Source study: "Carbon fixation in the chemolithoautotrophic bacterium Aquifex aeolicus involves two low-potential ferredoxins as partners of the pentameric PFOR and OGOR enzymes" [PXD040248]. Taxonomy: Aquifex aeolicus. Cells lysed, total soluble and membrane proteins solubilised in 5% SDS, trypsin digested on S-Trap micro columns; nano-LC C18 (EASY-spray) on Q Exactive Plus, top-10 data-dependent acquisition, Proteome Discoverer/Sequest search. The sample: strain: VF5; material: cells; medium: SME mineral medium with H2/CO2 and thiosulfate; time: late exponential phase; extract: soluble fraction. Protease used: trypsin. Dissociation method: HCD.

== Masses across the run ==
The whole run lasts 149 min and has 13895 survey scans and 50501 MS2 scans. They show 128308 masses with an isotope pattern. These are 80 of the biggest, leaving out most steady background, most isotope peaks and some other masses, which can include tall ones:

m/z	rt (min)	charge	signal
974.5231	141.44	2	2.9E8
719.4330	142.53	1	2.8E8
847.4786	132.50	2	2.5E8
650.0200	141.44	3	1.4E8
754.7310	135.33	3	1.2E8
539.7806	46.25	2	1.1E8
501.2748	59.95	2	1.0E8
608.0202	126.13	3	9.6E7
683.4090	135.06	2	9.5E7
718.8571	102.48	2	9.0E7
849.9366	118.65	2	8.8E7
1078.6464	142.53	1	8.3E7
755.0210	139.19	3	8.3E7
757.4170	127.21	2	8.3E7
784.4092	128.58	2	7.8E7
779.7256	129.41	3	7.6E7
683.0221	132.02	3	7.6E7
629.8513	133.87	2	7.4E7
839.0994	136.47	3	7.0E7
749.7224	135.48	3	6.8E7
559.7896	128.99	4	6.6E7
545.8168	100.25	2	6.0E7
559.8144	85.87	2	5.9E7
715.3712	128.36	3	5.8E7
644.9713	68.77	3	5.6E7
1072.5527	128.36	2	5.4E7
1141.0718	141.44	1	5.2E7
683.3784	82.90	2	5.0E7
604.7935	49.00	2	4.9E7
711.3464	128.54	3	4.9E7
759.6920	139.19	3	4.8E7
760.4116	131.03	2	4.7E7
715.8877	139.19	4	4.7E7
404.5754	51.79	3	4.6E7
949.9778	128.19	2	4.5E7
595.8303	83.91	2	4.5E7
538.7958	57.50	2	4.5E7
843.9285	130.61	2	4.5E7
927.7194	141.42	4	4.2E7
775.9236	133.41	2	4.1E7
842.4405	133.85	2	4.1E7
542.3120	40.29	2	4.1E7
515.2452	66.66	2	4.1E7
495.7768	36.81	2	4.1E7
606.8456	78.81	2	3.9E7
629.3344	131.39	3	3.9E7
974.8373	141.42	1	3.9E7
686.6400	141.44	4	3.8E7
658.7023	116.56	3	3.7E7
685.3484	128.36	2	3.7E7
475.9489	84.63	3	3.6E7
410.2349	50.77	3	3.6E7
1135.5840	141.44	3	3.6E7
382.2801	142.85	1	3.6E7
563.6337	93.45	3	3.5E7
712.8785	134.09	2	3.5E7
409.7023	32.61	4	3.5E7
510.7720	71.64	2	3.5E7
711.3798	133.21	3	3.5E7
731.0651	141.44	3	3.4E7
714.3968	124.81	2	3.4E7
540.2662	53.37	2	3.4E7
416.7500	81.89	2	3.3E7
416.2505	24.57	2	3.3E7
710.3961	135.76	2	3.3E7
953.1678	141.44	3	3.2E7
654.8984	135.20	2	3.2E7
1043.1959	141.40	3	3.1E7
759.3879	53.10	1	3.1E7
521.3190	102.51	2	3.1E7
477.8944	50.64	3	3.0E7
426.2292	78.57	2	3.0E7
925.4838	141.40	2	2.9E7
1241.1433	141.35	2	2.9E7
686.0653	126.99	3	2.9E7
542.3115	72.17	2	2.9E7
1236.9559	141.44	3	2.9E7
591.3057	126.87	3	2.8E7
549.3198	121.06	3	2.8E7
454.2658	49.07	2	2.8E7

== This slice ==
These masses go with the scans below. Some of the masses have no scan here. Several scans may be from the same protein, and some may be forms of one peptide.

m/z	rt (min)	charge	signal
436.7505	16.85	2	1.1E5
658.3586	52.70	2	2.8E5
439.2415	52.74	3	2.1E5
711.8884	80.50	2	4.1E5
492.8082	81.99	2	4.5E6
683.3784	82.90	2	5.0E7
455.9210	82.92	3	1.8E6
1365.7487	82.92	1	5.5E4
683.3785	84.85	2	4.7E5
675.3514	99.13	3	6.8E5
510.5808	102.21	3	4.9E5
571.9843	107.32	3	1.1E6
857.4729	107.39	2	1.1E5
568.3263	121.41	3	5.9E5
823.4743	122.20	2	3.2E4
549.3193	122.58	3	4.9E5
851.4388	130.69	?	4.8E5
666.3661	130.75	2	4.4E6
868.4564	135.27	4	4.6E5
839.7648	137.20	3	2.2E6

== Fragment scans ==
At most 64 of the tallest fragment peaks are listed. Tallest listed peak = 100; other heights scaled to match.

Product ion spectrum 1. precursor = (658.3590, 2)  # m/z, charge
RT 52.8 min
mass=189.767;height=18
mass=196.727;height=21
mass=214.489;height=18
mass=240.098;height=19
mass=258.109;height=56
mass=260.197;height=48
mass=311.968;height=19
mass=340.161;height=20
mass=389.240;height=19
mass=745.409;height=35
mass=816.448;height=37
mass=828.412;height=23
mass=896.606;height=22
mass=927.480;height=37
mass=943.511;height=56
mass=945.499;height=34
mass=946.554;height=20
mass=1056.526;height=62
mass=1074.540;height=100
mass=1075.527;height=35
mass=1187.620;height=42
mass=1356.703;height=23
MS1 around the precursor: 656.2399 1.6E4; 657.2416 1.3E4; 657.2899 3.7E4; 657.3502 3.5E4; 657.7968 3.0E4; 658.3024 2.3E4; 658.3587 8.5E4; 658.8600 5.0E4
Candidates, best first: {"KLEEAGAEVELK": "high, 99%"}
Source protein: Large ribosomal subunit protein bL12 (rplL, P0A466)
Marked peaks:
ion	m/z
y2	260.197
y3	389.240
y7	745.409
y8	816.448
y9	945.499
y10	1074.540
y11	1187.620
b8	828.412
b9	927.480
b10	1056.526
internal EAG-H2O	240.098
internal EAG	258.109

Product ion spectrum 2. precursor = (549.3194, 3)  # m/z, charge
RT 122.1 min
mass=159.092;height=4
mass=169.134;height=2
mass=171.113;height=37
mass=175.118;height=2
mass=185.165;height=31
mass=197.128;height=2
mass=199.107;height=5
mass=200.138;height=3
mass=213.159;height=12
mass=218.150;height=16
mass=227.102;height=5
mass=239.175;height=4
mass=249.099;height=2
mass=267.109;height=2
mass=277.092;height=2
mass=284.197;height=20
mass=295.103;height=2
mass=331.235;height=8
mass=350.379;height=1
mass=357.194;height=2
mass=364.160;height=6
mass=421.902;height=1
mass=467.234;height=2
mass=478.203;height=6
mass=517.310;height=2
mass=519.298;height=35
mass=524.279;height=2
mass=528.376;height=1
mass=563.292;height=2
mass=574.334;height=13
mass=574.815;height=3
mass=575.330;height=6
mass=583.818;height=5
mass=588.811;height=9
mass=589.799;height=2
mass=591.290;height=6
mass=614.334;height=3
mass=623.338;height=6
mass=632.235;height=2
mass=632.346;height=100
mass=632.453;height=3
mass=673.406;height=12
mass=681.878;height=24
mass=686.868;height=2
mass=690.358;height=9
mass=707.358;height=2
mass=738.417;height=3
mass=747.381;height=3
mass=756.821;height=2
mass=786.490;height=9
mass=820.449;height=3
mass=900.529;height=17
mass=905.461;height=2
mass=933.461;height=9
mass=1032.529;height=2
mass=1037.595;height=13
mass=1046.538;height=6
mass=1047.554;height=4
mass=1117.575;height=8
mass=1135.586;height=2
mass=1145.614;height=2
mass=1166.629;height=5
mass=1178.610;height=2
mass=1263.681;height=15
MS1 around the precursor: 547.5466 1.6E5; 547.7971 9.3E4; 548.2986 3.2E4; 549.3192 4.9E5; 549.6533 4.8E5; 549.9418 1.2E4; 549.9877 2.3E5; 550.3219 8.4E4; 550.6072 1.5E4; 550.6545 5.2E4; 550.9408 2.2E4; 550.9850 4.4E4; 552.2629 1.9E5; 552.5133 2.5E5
Candidates, best first: {"AVIVPEHNIVGWLAK": "high, 99%"}
Source protein: Ferredoxin oxidoreductase alpha subunit (forA2, O67229)
Marked peaks:
ion	m/z
y2	218.150
y3	331.235
y4	517.310
y5	574.334
y6	673.406
y7	786.490
y8	900.529
y9	1037.595
y9++	519.298
y10	1166.629
y10++	583.818
y11	1263.681
y11++	632.346
y12++	681.878
y13++	738.417
b2	171.113
b3	284.197
y2-H2O	200.138
y10-H2O++	574.815
y11-H2O++	623.338
internal VP-CO	169.134
internal VI-CO	185.165
internal VP	197.128
internal PE-CO	199.107
internal VI	213.159
internal PE	227.102
internal EH-H2O	249.099
internal EH	267.109
internal GWL	357.194
internal PEH	364.160
internal PEHN	478.203
internal PEHNI	591.290
internal PEHNIV	690.358
imm(W)	159.092

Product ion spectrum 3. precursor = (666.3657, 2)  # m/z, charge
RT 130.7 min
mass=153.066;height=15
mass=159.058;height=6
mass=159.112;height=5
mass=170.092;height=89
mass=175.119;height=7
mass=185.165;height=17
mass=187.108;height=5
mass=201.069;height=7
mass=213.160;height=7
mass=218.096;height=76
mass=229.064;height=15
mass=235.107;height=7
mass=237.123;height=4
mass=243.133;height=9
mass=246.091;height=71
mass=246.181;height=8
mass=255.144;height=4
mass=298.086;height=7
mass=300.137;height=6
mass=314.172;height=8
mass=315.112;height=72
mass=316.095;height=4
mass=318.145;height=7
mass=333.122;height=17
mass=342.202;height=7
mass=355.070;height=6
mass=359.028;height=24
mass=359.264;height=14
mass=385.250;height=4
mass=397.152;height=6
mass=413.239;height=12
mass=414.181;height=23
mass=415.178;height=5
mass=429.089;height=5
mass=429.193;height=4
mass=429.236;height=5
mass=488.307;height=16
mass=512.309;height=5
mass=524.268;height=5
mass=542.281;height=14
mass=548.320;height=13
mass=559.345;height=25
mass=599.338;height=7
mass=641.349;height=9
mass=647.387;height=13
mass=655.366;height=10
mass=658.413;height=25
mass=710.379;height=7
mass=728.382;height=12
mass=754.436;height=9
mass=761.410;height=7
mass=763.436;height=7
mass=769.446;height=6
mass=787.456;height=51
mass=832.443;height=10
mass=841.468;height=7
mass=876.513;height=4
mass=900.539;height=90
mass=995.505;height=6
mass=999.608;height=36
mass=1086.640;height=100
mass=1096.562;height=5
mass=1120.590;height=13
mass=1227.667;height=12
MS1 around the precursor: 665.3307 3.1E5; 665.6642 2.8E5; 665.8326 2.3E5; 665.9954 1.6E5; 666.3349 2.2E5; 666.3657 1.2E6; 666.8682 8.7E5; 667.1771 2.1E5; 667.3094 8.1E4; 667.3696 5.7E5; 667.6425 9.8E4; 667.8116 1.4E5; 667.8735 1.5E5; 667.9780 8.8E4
Candidates, best first: {"NMSVLEVAELVK": "high, 99%"}
Source protein: Large ribosomal subunit protein bL12 (rplL, P0A466)
Marked peaks:
ion	m/z
y2	246.181
y3	359.264
y4	488.307
y5	559.345
y6	658.413
y7	787.456
y8	900.539
y9	999.608
y10	1086.640
b2	246.091
b3	333.122
y7-H2O	769.446
b2-NH3	229.064
b3-H2O	315.112
b3-NH3	316.095
b4-H2O	414.181
a2	218.096
internal SV-CO	159.112
internal VL-CO	185.165
internal SV	187.108
internal VL	213.160
internal LE	243.133
internal MSV-H2O	300.137
internal AEL	314.172
internal MSV	318.145
internal VLE	342.202
internal LEVA	413.239
internal SVLE	429.236

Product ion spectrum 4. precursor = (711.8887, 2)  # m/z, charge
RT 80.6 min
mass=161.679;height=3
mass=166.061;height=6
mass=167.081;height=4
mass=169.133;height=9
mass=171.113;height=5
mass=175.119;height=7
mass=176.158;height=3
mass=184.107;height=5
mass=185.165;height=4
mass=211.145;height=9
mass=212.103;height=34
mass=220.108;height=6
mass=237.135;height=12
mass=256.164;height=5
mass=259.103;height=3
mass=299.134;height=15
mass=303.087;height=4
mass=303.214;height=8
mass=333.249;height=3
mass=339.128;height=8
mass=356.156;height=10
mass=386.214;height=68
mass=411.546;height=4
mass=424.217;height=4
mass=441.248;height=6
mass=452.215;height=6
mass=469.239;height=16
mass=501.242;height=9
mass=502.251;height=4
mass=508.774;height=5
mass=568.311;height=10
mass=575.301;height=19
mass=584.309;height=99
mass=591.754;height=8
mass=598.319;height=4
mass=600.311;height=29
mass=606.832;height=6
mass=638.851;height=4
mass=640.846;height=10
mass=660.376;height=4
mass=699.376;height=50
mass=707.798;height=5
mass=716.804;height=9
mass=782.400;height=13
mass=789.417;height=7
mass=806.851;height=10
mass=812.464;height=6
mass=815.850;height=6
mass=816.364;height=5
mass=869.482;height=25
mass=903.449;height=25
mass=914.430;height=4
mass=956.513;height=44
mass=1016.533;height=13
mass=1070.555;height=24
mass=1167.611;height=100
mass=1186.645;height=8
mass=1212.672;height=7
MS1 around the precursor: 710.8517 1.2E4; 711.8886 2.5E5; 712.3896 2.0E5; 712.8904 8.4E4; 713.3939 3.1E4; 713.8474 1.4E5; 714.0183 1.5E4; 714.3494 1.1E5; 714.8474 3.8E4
Candidates, best first: unknown

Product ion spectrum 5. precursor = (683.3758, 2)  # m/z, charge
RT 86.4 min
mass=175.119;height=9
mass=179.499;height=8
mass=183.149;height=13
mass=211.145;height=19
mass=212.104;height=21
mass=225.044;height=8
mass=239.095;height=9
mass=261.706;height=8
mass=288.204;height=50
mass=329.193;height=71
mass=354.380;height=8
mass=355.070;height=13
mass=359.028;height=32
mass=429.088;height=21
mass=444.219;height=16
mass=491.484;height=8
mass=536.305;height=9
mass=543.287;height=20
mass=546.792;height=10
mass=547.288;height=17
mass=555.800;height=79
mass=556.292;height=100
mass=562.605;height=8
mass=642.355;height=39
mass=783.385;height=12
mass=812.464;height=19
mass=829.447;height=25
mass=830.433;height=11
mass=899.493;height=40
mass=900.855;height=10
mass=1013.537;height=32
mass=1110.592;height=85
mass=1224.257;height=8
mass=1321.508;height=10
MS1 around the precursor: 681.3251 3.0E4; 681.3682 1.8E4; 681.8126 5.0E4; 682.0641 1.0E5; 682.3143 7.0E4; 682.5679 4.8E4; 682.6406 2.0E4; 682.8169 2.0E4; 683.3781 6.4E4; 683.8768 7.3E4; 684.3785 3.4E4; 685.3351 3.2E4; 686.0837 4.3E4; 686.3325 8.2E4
Candidates, best first: {"AAIPNSGIVVDGPR": "high, 99%"}
Source protein: Ferredoxin oxidoreductase alpha subunit (forA2, O67229)
Marked peaks:
ion	m/z
y1	175.119
y3	329.193
y4	444.219
y5	543.287
y6	642.355
y8	812.464
y9	899.493
y10	1013.537
y11	1110.592
y11++	555.800
y11-H2O++	546.792
y11-NH3++	547.288
internal IP-CO	183.149
internal IP	211.145
internal PN	212.104

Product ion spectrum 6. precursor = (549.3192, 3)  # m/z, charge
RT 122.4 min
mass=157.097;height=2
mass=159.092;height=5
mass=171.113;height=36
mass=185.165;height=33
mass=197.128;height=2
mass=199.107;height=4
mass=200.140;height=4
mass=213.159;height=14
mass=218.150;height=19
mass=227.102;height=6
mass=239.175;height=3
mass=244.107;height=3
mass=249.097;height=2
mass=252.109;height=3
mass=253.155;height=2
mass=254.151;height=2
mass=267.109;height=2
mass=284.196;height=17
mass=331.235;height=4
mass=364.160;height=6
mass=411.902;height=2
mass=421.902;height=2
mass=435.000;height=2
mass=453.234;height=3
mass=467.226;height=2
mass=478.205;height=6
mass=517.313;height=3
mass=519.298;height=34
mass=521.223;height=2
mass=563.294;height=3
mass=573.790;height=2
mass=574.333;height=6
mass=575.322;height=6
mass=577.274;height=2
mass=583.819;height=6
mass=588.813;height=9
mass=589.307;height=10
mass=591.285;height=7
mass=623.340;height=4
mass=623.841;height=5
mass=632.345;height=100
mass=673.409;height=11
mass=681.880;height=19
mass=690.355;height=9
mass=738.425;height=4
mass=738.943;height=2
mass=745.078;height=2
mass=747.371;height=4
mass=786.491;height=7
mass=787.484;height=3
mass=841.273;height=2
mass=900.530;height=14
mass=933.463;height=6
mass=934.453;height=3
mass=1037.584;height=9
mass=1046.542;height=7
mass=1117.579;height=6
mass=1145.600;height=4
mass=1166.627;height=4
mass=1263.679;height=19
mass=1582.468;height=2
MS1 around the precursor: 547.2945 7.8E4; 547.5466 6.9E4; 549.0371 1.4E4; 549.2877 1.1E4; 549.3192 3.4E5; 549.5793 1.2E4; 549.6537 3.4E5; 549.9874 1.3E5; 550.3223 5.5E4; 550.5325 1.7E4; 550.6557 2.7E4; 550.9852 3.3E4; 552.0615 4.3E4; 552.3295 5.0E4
The same precursor as scan 2 and at about the same time. Recurring here: that scan's y9, y9++, y10, y10++, y11, y11++, y12++ and y13++.
Candidates, best first: {"AVIVPEHNIVGWLAK": "high, 99%"}
Source protein: Ferredoxin oxidoreductase alpha subunit (forA2, O67229)
Marked peaks:
ion	m/z
y2	218.150
y3	331.235
y4	517.313
y5	574.333
y6	673.409
y7	786.491
y8	900.530
y9	1037.584
y9++	519.298
y10	1166.627
y10++	583.819
y11	1263.679
y11++	632.345
y12++	681.880
y13++	738.425
b2	171.113
b3	284.196
y2-H2O	200.140
y11-H2O++	623.340
internal VG	157.097
internal VI-CO	185.165
internal VP	197.128
internal PE-CO	199.107
internal VI	213.159
internal PE	227.102
internal GW	244.107
internal EH-H2O	249.097
internal HN	252.109
internal EH	267.109
internal PEH	364.160
internal PEHN	478.205
internal PEHNI	591.285
internal PEHNIV	690.355
imm(W)	159.092
y11-H2O++ 13C	623.841

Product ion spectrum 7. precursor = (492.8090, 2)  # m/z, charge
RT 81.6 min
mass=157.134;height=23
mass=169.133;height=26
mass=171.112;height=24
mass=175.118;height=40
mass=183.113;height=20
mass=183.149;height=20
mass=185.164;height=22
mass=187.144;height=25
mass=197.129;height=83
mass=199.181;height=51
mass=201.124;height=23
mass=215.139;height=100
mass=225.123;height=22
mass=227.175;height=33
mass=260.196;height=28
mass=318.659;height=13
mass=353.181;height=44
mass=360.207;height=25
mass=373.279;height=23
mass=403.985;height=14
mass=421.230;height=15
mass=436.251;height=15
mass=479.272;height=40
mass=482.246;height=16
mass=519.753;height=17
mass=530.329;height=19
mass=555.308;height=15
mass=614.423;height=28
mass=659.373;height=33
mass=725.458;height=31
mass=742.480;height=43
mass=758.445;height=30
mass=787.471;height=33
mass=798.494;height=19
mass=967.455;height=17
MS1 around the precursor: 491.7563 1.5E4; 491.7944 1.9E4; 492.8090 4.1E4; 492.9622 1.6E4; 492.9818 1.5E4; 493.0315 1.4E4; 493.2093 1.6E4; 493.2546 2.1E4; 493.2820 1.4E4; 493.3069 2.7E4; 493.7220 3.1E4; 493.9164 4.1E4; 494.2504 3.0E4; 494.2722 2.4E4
Candidates, best first: none found

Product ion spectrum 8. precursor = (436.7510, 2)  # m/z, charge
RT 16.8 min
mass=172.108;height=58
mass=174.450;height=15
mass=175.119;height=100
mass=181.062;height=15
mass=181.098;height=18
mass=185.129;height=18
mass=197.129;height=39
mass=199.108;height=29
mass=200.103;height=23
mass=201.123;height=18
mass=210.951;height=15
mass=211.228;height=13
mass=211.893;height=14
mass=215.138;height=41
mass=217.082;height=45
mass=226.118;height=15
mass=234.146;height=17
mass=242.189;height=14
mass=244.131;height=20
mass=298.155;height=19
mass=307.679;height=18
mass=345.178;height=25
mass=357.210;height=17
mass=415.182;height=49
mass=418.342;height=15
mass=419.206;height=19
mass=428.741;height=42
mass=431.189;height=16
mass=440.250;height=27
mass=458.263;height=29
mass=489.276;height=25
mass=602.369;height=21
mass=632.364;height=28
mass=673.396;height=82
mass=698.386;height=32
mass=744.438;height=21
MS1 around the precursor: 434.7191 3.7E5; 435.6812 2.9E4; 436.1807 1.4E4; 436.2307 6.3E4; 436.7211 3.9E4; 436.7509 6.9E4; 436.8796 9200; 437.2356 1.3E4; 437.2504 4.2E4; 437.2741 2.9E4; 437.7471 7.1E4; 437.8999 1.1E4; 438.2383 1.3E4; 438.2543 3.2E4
Candidates, best first: unidentified

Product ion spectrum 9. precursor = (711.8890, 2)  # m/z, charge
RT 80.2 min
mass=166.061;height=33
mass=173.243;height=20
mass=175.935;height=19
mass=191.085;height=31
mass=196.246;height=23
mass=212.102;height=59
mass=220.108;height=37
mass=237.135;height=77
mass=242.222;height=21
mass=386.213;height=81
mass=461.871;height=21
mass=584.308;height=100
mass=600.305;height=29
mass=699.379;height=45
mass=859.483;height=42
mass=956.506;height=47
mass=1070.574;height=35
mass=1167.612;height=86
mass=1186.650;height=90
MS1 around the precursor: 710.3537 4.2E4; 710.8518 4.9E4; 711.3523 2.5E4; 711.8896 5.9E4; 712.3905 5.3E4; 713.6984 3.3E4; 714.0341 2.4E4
Candidates, best first: unassigned

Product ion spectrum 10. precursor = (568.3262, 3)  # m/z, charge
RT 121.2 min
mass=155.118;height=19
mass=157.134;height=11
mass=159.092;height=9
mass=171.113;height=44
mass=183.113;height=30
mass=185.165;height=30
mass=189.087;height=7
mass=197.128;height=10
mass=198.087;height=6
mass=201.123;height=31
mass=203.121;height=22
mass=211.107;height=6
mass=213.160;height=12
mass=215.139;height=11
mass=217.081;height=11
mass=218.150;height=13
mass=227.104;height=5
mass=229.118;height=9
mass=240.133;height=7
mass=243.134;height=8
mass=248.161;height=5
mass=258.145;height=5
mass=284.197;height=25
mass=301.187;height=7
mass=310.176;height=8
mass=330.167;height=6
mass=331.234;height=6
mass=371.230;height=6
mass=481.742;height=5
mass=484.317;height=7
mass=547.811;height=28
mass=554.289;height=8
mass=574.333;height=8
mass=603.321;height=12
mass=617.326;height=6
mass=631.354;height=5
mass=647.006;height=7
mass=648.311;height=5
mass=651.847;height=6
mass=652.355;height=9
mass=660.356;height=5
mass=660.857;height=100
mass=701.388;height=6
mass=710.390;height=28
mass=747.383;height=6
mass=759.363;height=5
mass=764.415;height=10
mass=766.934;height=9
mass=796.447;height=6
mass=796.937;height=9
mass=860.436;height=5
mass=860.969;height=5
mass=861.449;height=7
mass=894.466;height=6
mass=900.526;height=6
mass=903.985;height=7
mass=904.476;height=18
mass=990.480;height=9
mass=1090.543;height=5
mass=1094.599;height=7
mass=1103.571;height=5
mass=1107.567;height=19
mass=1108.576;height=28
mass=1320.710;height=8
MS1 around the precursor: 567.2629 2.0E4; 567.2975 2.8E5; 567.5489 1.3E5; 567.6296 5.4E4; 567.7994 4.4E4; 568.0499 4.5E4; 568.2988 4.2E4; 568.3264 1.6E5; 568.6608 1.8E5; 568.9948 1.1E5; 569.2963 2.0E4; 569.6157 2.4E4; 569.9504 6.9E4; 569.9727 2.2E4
Compared with scan 2, the neutral mass is about 57.02 Da heavier. The peaks in common include that scan's b2, b3, y2, y3, y5 and y8. Shifted by that mass, divided by the ion's charge: that scan's y9++ to 547.811, y11 to 1320.710, y11++ to 660.857, y12++ to 710.390, y13++ to 766.934.
Candidates, best first: {"AVIVPEH(+57.02)NIVGWLAK": "medium, 70%", "anything else": "very low, 30%"}
Source protein: Ferredoxin oxidoreductase alpha subunit (forA2, O67229), if the peptide is right
Marked peaks:
ion	m/z
y2	218.150
y3	331.234
y5	574.333
y8	900.526
y9++	547.811
y11	1320.710
y11++	660.857
y12++	710.390
y13++	766.934
b2	171.113
b3	284.197
y2-NH3	201.123
y10-H2O++	603.321
y11-H2O++	651.847
y12-H2O++	701.388
internal VI-CO	185.165
internal VP	197.128
internal VI	213.160
internal PE	227.104
internal PEH(+57.02)NI	648.311
internal PEH(+57.02)NIV	747.383
imm(W)	159.092

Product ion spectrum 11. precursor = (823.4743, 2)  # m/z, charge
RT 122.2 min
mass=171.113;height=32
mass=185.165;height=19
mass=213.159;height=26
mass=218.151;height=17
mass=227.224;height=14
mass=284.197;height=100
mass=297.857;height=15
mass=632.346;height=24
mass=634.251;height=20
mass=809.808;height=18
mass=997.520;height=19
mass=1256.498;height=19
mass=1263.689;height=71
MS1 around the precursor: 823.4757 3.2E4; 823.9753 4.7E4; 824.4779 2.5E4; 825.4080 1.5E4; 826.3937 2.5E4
Same neutral mass as scan 6, in a different charge state and at about the same time. Recurring here: that scan's b2, b3, y2, y11 and y11++.
Candidates, best first: {"AVIVPEHNIVGWLAK": "fairly high, 90%"}
Source protein: Ferredoxin oxidoreductase alpha subunit (forA2, O67229)
Marked peaks:
ion	m/z
y2	218.151
y11	1263.689
y11++	632.346
b2	171.113
b3	284.197
internal VI-CO	185.165
internal VI	213.159

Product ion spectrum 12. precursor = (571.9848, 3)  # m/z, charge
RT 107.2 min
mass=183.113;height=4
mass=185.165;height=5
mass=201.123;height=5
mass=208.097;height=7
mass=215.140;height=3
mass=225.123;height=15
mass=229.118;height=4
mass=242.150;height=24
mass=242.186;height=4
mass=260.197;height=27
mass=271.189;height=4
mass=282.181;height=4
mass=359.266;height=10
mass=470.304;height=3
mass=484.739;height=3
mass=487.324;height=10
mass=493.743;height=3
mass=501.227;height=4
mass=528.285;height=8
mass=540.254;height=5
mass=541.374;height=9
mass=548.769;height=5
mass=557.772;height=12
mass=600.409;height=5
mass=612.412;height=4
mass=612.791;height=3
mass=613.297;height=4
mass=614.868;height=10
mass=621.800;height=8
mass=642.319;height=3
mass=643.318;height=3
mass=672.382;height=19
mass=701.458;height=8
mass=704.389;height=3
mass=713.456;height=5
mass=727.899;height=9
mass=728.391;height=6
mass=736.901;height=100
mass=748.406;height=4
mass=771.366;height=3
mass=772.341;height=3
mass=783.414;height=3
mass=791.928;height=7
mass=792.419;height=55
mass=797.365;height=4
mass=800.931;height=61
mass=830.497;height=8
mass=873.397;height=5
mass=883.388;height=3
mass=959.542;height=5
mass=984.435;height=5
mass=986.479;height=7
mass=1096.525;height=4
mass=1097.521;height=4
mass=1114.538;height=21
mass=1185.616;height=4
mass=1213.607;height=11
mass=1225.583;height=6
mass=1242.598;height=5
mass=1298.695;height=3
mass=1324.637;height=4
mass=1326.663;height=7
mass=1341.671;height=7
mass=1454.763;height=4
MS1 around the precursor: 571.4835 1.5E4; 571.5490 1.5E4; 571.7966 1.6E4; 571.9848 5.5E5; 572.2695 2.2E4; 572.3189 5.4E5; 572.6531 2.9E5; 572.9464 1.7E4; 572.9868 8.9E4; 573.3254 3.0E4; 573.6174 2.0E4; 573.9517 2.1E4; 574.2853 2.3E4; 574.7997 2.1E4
Candidates, best first: {"LQEDRIEETIQVLK": "high, 99%"}
Source protein: Exopolyphosphatase (ppx, O67040)
Marked peaks:
ion	m/z
y2	260.197
y3	359.266
y4	487.324
y5	600.409
y6	701.458
y7	830.497
y8	959.542
y10++	614.868
y11++	672.382
y12++	736.901
y13++	800.931
b2	242.150
b5	642.319
b9	1114.538
b9++	557.772
b12	1454.763
y2-H2O	242.186
y12-H2O++	727.899
y12-NH3++	728.391
y13-H2O++	791.928
y13-NH3++	792.419
b2-NH3	225.123
b9-H2O	1096.525
b9-NH3	1097.521
b9-H2O++	548.769
internal TI	215.140

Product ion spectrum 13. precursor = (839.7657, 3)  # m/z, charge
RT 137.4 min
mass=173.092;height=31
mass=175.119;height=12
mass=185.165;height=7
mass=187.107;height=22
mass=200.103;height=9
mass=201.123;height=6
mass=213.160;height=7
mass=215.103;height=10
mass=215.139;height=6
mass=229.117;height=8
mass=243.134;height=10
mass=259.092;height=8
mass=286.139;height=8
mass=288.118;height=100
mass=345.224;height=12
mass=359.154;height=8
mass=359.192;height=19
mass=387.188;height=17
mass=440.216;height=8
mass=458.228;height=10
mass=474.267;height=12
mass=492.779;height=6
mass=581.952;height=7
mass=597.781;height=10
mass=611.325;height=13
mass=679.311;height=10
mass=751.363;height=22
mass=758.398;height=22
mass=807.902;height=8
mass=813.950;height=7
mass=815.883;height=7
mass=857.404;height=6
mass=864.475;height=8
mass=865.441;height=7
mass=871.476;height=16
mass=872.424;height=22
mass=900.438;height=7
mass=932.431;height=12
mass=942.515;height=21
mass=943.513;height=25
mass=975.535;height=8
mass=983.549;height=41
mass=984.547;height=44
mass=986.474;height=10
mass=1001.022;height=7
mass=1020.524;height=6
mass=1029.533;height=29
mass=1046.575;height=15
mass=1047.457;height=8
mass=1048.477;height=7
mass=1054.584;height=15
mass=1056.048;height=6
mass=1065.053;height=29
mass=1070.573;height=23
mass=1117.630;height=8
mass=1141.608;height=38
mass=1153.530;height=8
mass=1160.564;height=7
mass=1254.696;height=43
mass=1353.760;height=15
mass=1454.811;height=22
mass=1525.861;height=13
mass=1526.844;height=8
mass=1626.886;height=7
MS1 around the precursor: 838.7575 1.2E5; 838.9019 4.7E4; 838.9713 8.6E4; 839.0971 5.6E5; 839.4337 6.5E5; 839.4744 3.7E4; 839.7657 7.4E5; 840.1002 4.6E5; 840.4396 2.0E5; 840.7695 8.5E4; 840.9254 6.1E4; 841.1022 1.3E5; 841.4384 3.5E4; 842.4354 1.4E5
Candidates, best first: not identified
A peptide near this m/z would explain some peaks: TADVAGDGTTTATVLAQAIFHEGLR, 3+, precursor 839.10. Ions: b2 173.092, y1 175.119, b3 288.118, y3 345.224, b4 387.188, b5 458.228, y4 474.267, y5 611.325, y6 758.398, y7 871.476, y8 942.515, y9 1070.573, y10 1141.608, y11 1254.696, y12 1353.760, y13 1454.811, y15 1626.886

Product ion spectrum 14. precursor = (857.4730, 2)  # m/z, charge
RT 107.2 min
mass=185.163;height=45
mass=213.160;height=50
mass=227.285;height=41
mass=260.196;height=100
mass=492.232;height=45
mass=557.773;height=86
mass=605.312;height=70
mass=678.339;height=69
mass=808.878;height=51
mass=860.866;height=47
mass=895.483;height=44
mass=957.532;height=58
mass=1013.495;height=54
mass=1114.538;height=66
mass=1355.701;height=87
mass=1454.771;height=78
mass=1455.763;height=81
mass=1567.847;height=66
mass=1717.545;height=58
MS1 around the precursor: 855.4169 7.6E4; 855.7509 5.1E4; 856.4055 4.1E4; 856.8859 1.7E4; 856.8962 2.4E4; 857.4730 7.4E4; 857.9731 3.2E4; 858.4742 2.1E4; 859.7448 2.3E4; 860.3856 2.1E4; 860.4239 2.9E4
Same neutral mass as scan 12, at another charge and at about the same time. Shared peaks include that scan's b9, b9++, b12 and y2.
Candidates, best first: {"LQEDRIEETIQVLK": "fairly high, 90%"}
Source protein: Exopolyphosphatase (ppx, O67040)
Marked peaks:
ion	m/z
y2	260.196
b8	1013.495
b9	1114.538
b9++	557.773
b11	1355.701
b11++	678.339
b12	1454.771
b13	1567.847
y12-NH3	1455.763
b10-H2O++	605.312
internal VL	213.160

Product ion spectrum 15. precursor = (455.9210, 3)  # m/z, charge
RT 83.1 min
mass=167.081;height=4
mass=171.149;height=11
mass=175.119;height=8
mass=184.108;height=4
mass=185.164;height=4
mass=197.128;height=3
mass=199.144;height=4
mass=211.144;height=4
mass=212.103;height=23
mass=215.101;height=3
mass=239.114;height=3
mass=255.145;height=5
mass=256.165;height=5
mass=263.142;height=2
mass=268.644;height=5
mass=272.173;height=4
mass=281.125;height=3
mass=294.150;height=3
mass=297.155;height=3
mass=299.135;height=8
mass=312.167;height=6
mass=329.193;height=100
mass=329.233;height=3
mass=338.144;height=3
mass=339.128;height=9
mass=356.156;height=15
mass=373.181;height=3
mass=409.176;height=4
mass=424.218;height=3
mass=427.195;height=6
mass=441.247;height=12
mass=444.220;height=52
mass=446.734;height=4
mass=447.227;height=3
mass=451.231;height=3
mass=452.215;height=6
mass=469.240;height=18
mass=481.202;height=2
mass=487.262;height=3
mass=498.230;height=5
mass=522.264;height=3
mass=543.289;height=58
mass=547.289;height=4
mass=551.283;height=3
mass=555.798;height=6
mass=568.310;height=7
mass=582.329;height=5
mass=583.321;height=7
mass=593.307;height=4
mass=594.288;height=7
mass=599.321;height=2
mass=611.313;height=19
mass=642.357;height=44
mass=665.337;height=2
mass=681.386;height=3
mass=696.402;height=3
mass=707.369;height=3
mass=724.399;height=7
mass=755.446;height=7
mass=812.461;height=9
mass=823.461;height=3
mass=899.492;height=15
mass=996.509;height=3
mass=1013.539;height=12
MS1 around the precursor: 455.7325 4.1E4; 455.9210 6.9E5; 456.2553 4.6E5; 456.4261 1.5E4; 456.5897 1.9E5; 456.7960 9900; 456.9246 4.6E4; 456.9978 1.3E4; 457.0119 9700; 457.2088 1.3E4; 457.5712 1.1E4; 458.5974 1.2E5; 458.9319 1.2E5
Same neutral mass as scan 5, in a different charge state, but 3 min earlier. Recurring here: that scan's y3, y4, y5, y6, y8, y9, y10 and y11++.
Candidates, best first: {"AAIPNSGIVVDGPR": "high, 99%"}
Source protein: Ferredoxin oxidoreductase alpha subunit (forA2, O67229)
Marked peaks:
ion	m/z
y1	175.119
y2	272.173
y3	329.193
y4	444.220
y5	543.289
y6	642.357
y7	755.446
y8	812.461
y9	899.492
y10	1013.539
y11++	555.798
b3	256.165
b7	611.313
b8	724.399
b9	823.461
y2-NH3	255.145
y3-NH3	312.167
y4-NH3	427.195
y5-H2O++	263.142
y9-H2O++	441.247
y10-NH3	996.509
y11-NH3++	547.289
b7-H2O	593.307
b7-NH3	594.288
b8-NH3	707.369
a7	583.321
a8	696.402
internal VV-CO	171.149
internal PN-CO	184.108
internal VV	199.144
internal IP	211.144
internal PN	212.103
internal VD	215.101
internal PNS-H2O	281.125
internal PNS	299.135
internal PNSG	356.156
internal PNSGI	469.240
internal PNSGIV	568.310

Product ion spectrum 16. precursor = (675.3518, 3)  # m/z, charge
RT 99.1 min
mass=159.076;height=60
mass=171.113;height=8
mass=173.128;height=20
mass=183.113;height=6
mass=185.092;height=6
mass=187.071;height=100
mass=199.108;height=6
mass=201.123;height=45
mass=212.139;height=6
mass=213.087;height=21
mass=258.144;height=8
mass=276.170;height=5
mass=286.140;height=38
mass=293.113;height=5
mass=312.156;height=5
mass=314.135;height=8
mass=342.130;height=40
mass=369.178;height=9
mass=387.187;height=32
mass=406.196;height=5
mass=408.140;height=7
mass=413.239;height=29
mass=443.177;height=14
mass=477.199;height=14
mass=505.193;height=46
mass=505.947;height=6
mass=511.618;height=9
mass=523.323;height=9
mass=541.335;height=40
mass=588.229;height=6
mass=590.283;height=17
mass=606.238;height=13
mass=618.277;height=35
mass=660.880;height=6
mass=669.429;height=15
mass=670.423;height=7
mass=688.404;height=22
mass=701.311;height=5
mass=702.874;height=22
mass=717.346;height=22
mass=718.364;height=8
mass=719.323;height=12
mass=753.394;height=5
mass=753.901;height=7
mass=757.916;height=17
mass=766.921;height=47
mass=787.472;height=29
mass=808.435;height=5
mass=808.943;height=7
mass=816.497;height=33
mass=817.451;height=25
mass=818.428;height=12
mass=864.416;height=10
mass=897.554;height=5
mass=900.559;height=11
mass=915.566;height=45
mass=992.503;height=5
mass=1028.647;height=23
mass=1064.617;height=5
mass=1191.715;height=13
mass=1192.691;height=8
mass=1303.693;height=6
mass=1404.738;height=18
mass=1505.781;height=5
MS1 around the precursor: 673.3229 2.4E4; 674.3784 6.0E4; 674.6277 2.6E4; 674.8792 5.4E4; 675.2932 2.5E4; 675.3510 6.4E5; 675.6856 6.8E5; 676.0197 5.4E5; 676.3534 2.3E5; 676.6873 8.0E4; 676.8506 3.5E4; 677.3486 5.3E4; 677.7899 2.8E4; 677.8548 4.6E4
Candidates, best first: no reliable match

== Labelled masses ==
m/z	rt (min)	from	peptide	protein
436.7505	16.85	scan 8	not assigned	-
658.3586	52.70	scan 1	KLEEAGAEVELK	rplL
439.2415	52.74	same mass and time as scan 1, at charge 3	KLEEAGAEVELK	rplL
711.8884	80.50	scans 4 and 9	not assigned	-
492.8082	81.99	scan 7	not assigned	-
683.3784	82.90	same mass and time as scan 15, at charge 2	AAIPNSGIVVDGPR	forA2
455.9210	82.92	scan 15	AAIPNSGIVVDGPR	forA2
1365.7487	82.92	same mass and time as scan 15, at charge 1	AAIPNSGIVVDGPR	forA2
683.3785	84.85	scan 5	AAIPNSGIVVDGPR	forA2
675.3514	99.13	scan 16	not assigned	-
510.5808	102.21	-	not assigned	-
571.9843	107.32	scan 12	LQEDRIEETIQVLK	ppx
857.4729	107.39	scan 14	LQEDRIEETIQVLK	ppx
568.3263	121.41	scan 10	AVIVPEH(+57.02)NIVGWLAK (uncertain)	forA2, if the peptide is right
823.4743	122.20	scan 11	AVIVPEHNIVGWLAK	forA2
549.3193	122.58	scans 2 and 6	AVIVPEHNIVGWLAK	forA2
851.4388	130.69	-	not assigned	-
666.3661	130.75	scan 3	NMSVLEVAELVK	rplL
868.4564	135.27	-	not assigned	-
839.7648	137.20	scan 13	not assigned	-

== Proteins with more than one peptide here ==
- Scans 1 and 3: 2 peptides of Large ribosomal subunit protein bL12 (rplL, P0A466). These scans cover residues 15-26 and 117-128 of its 128 residues.
- Scans 2, 5, 6, 11 and 15: 2 peptides of Ferredoxin oxidoreductase alpha subunit (forA2, O67229). These scans cover residues 328-342 and 346-359 of its 389 residues. Scan 10 may belong here too.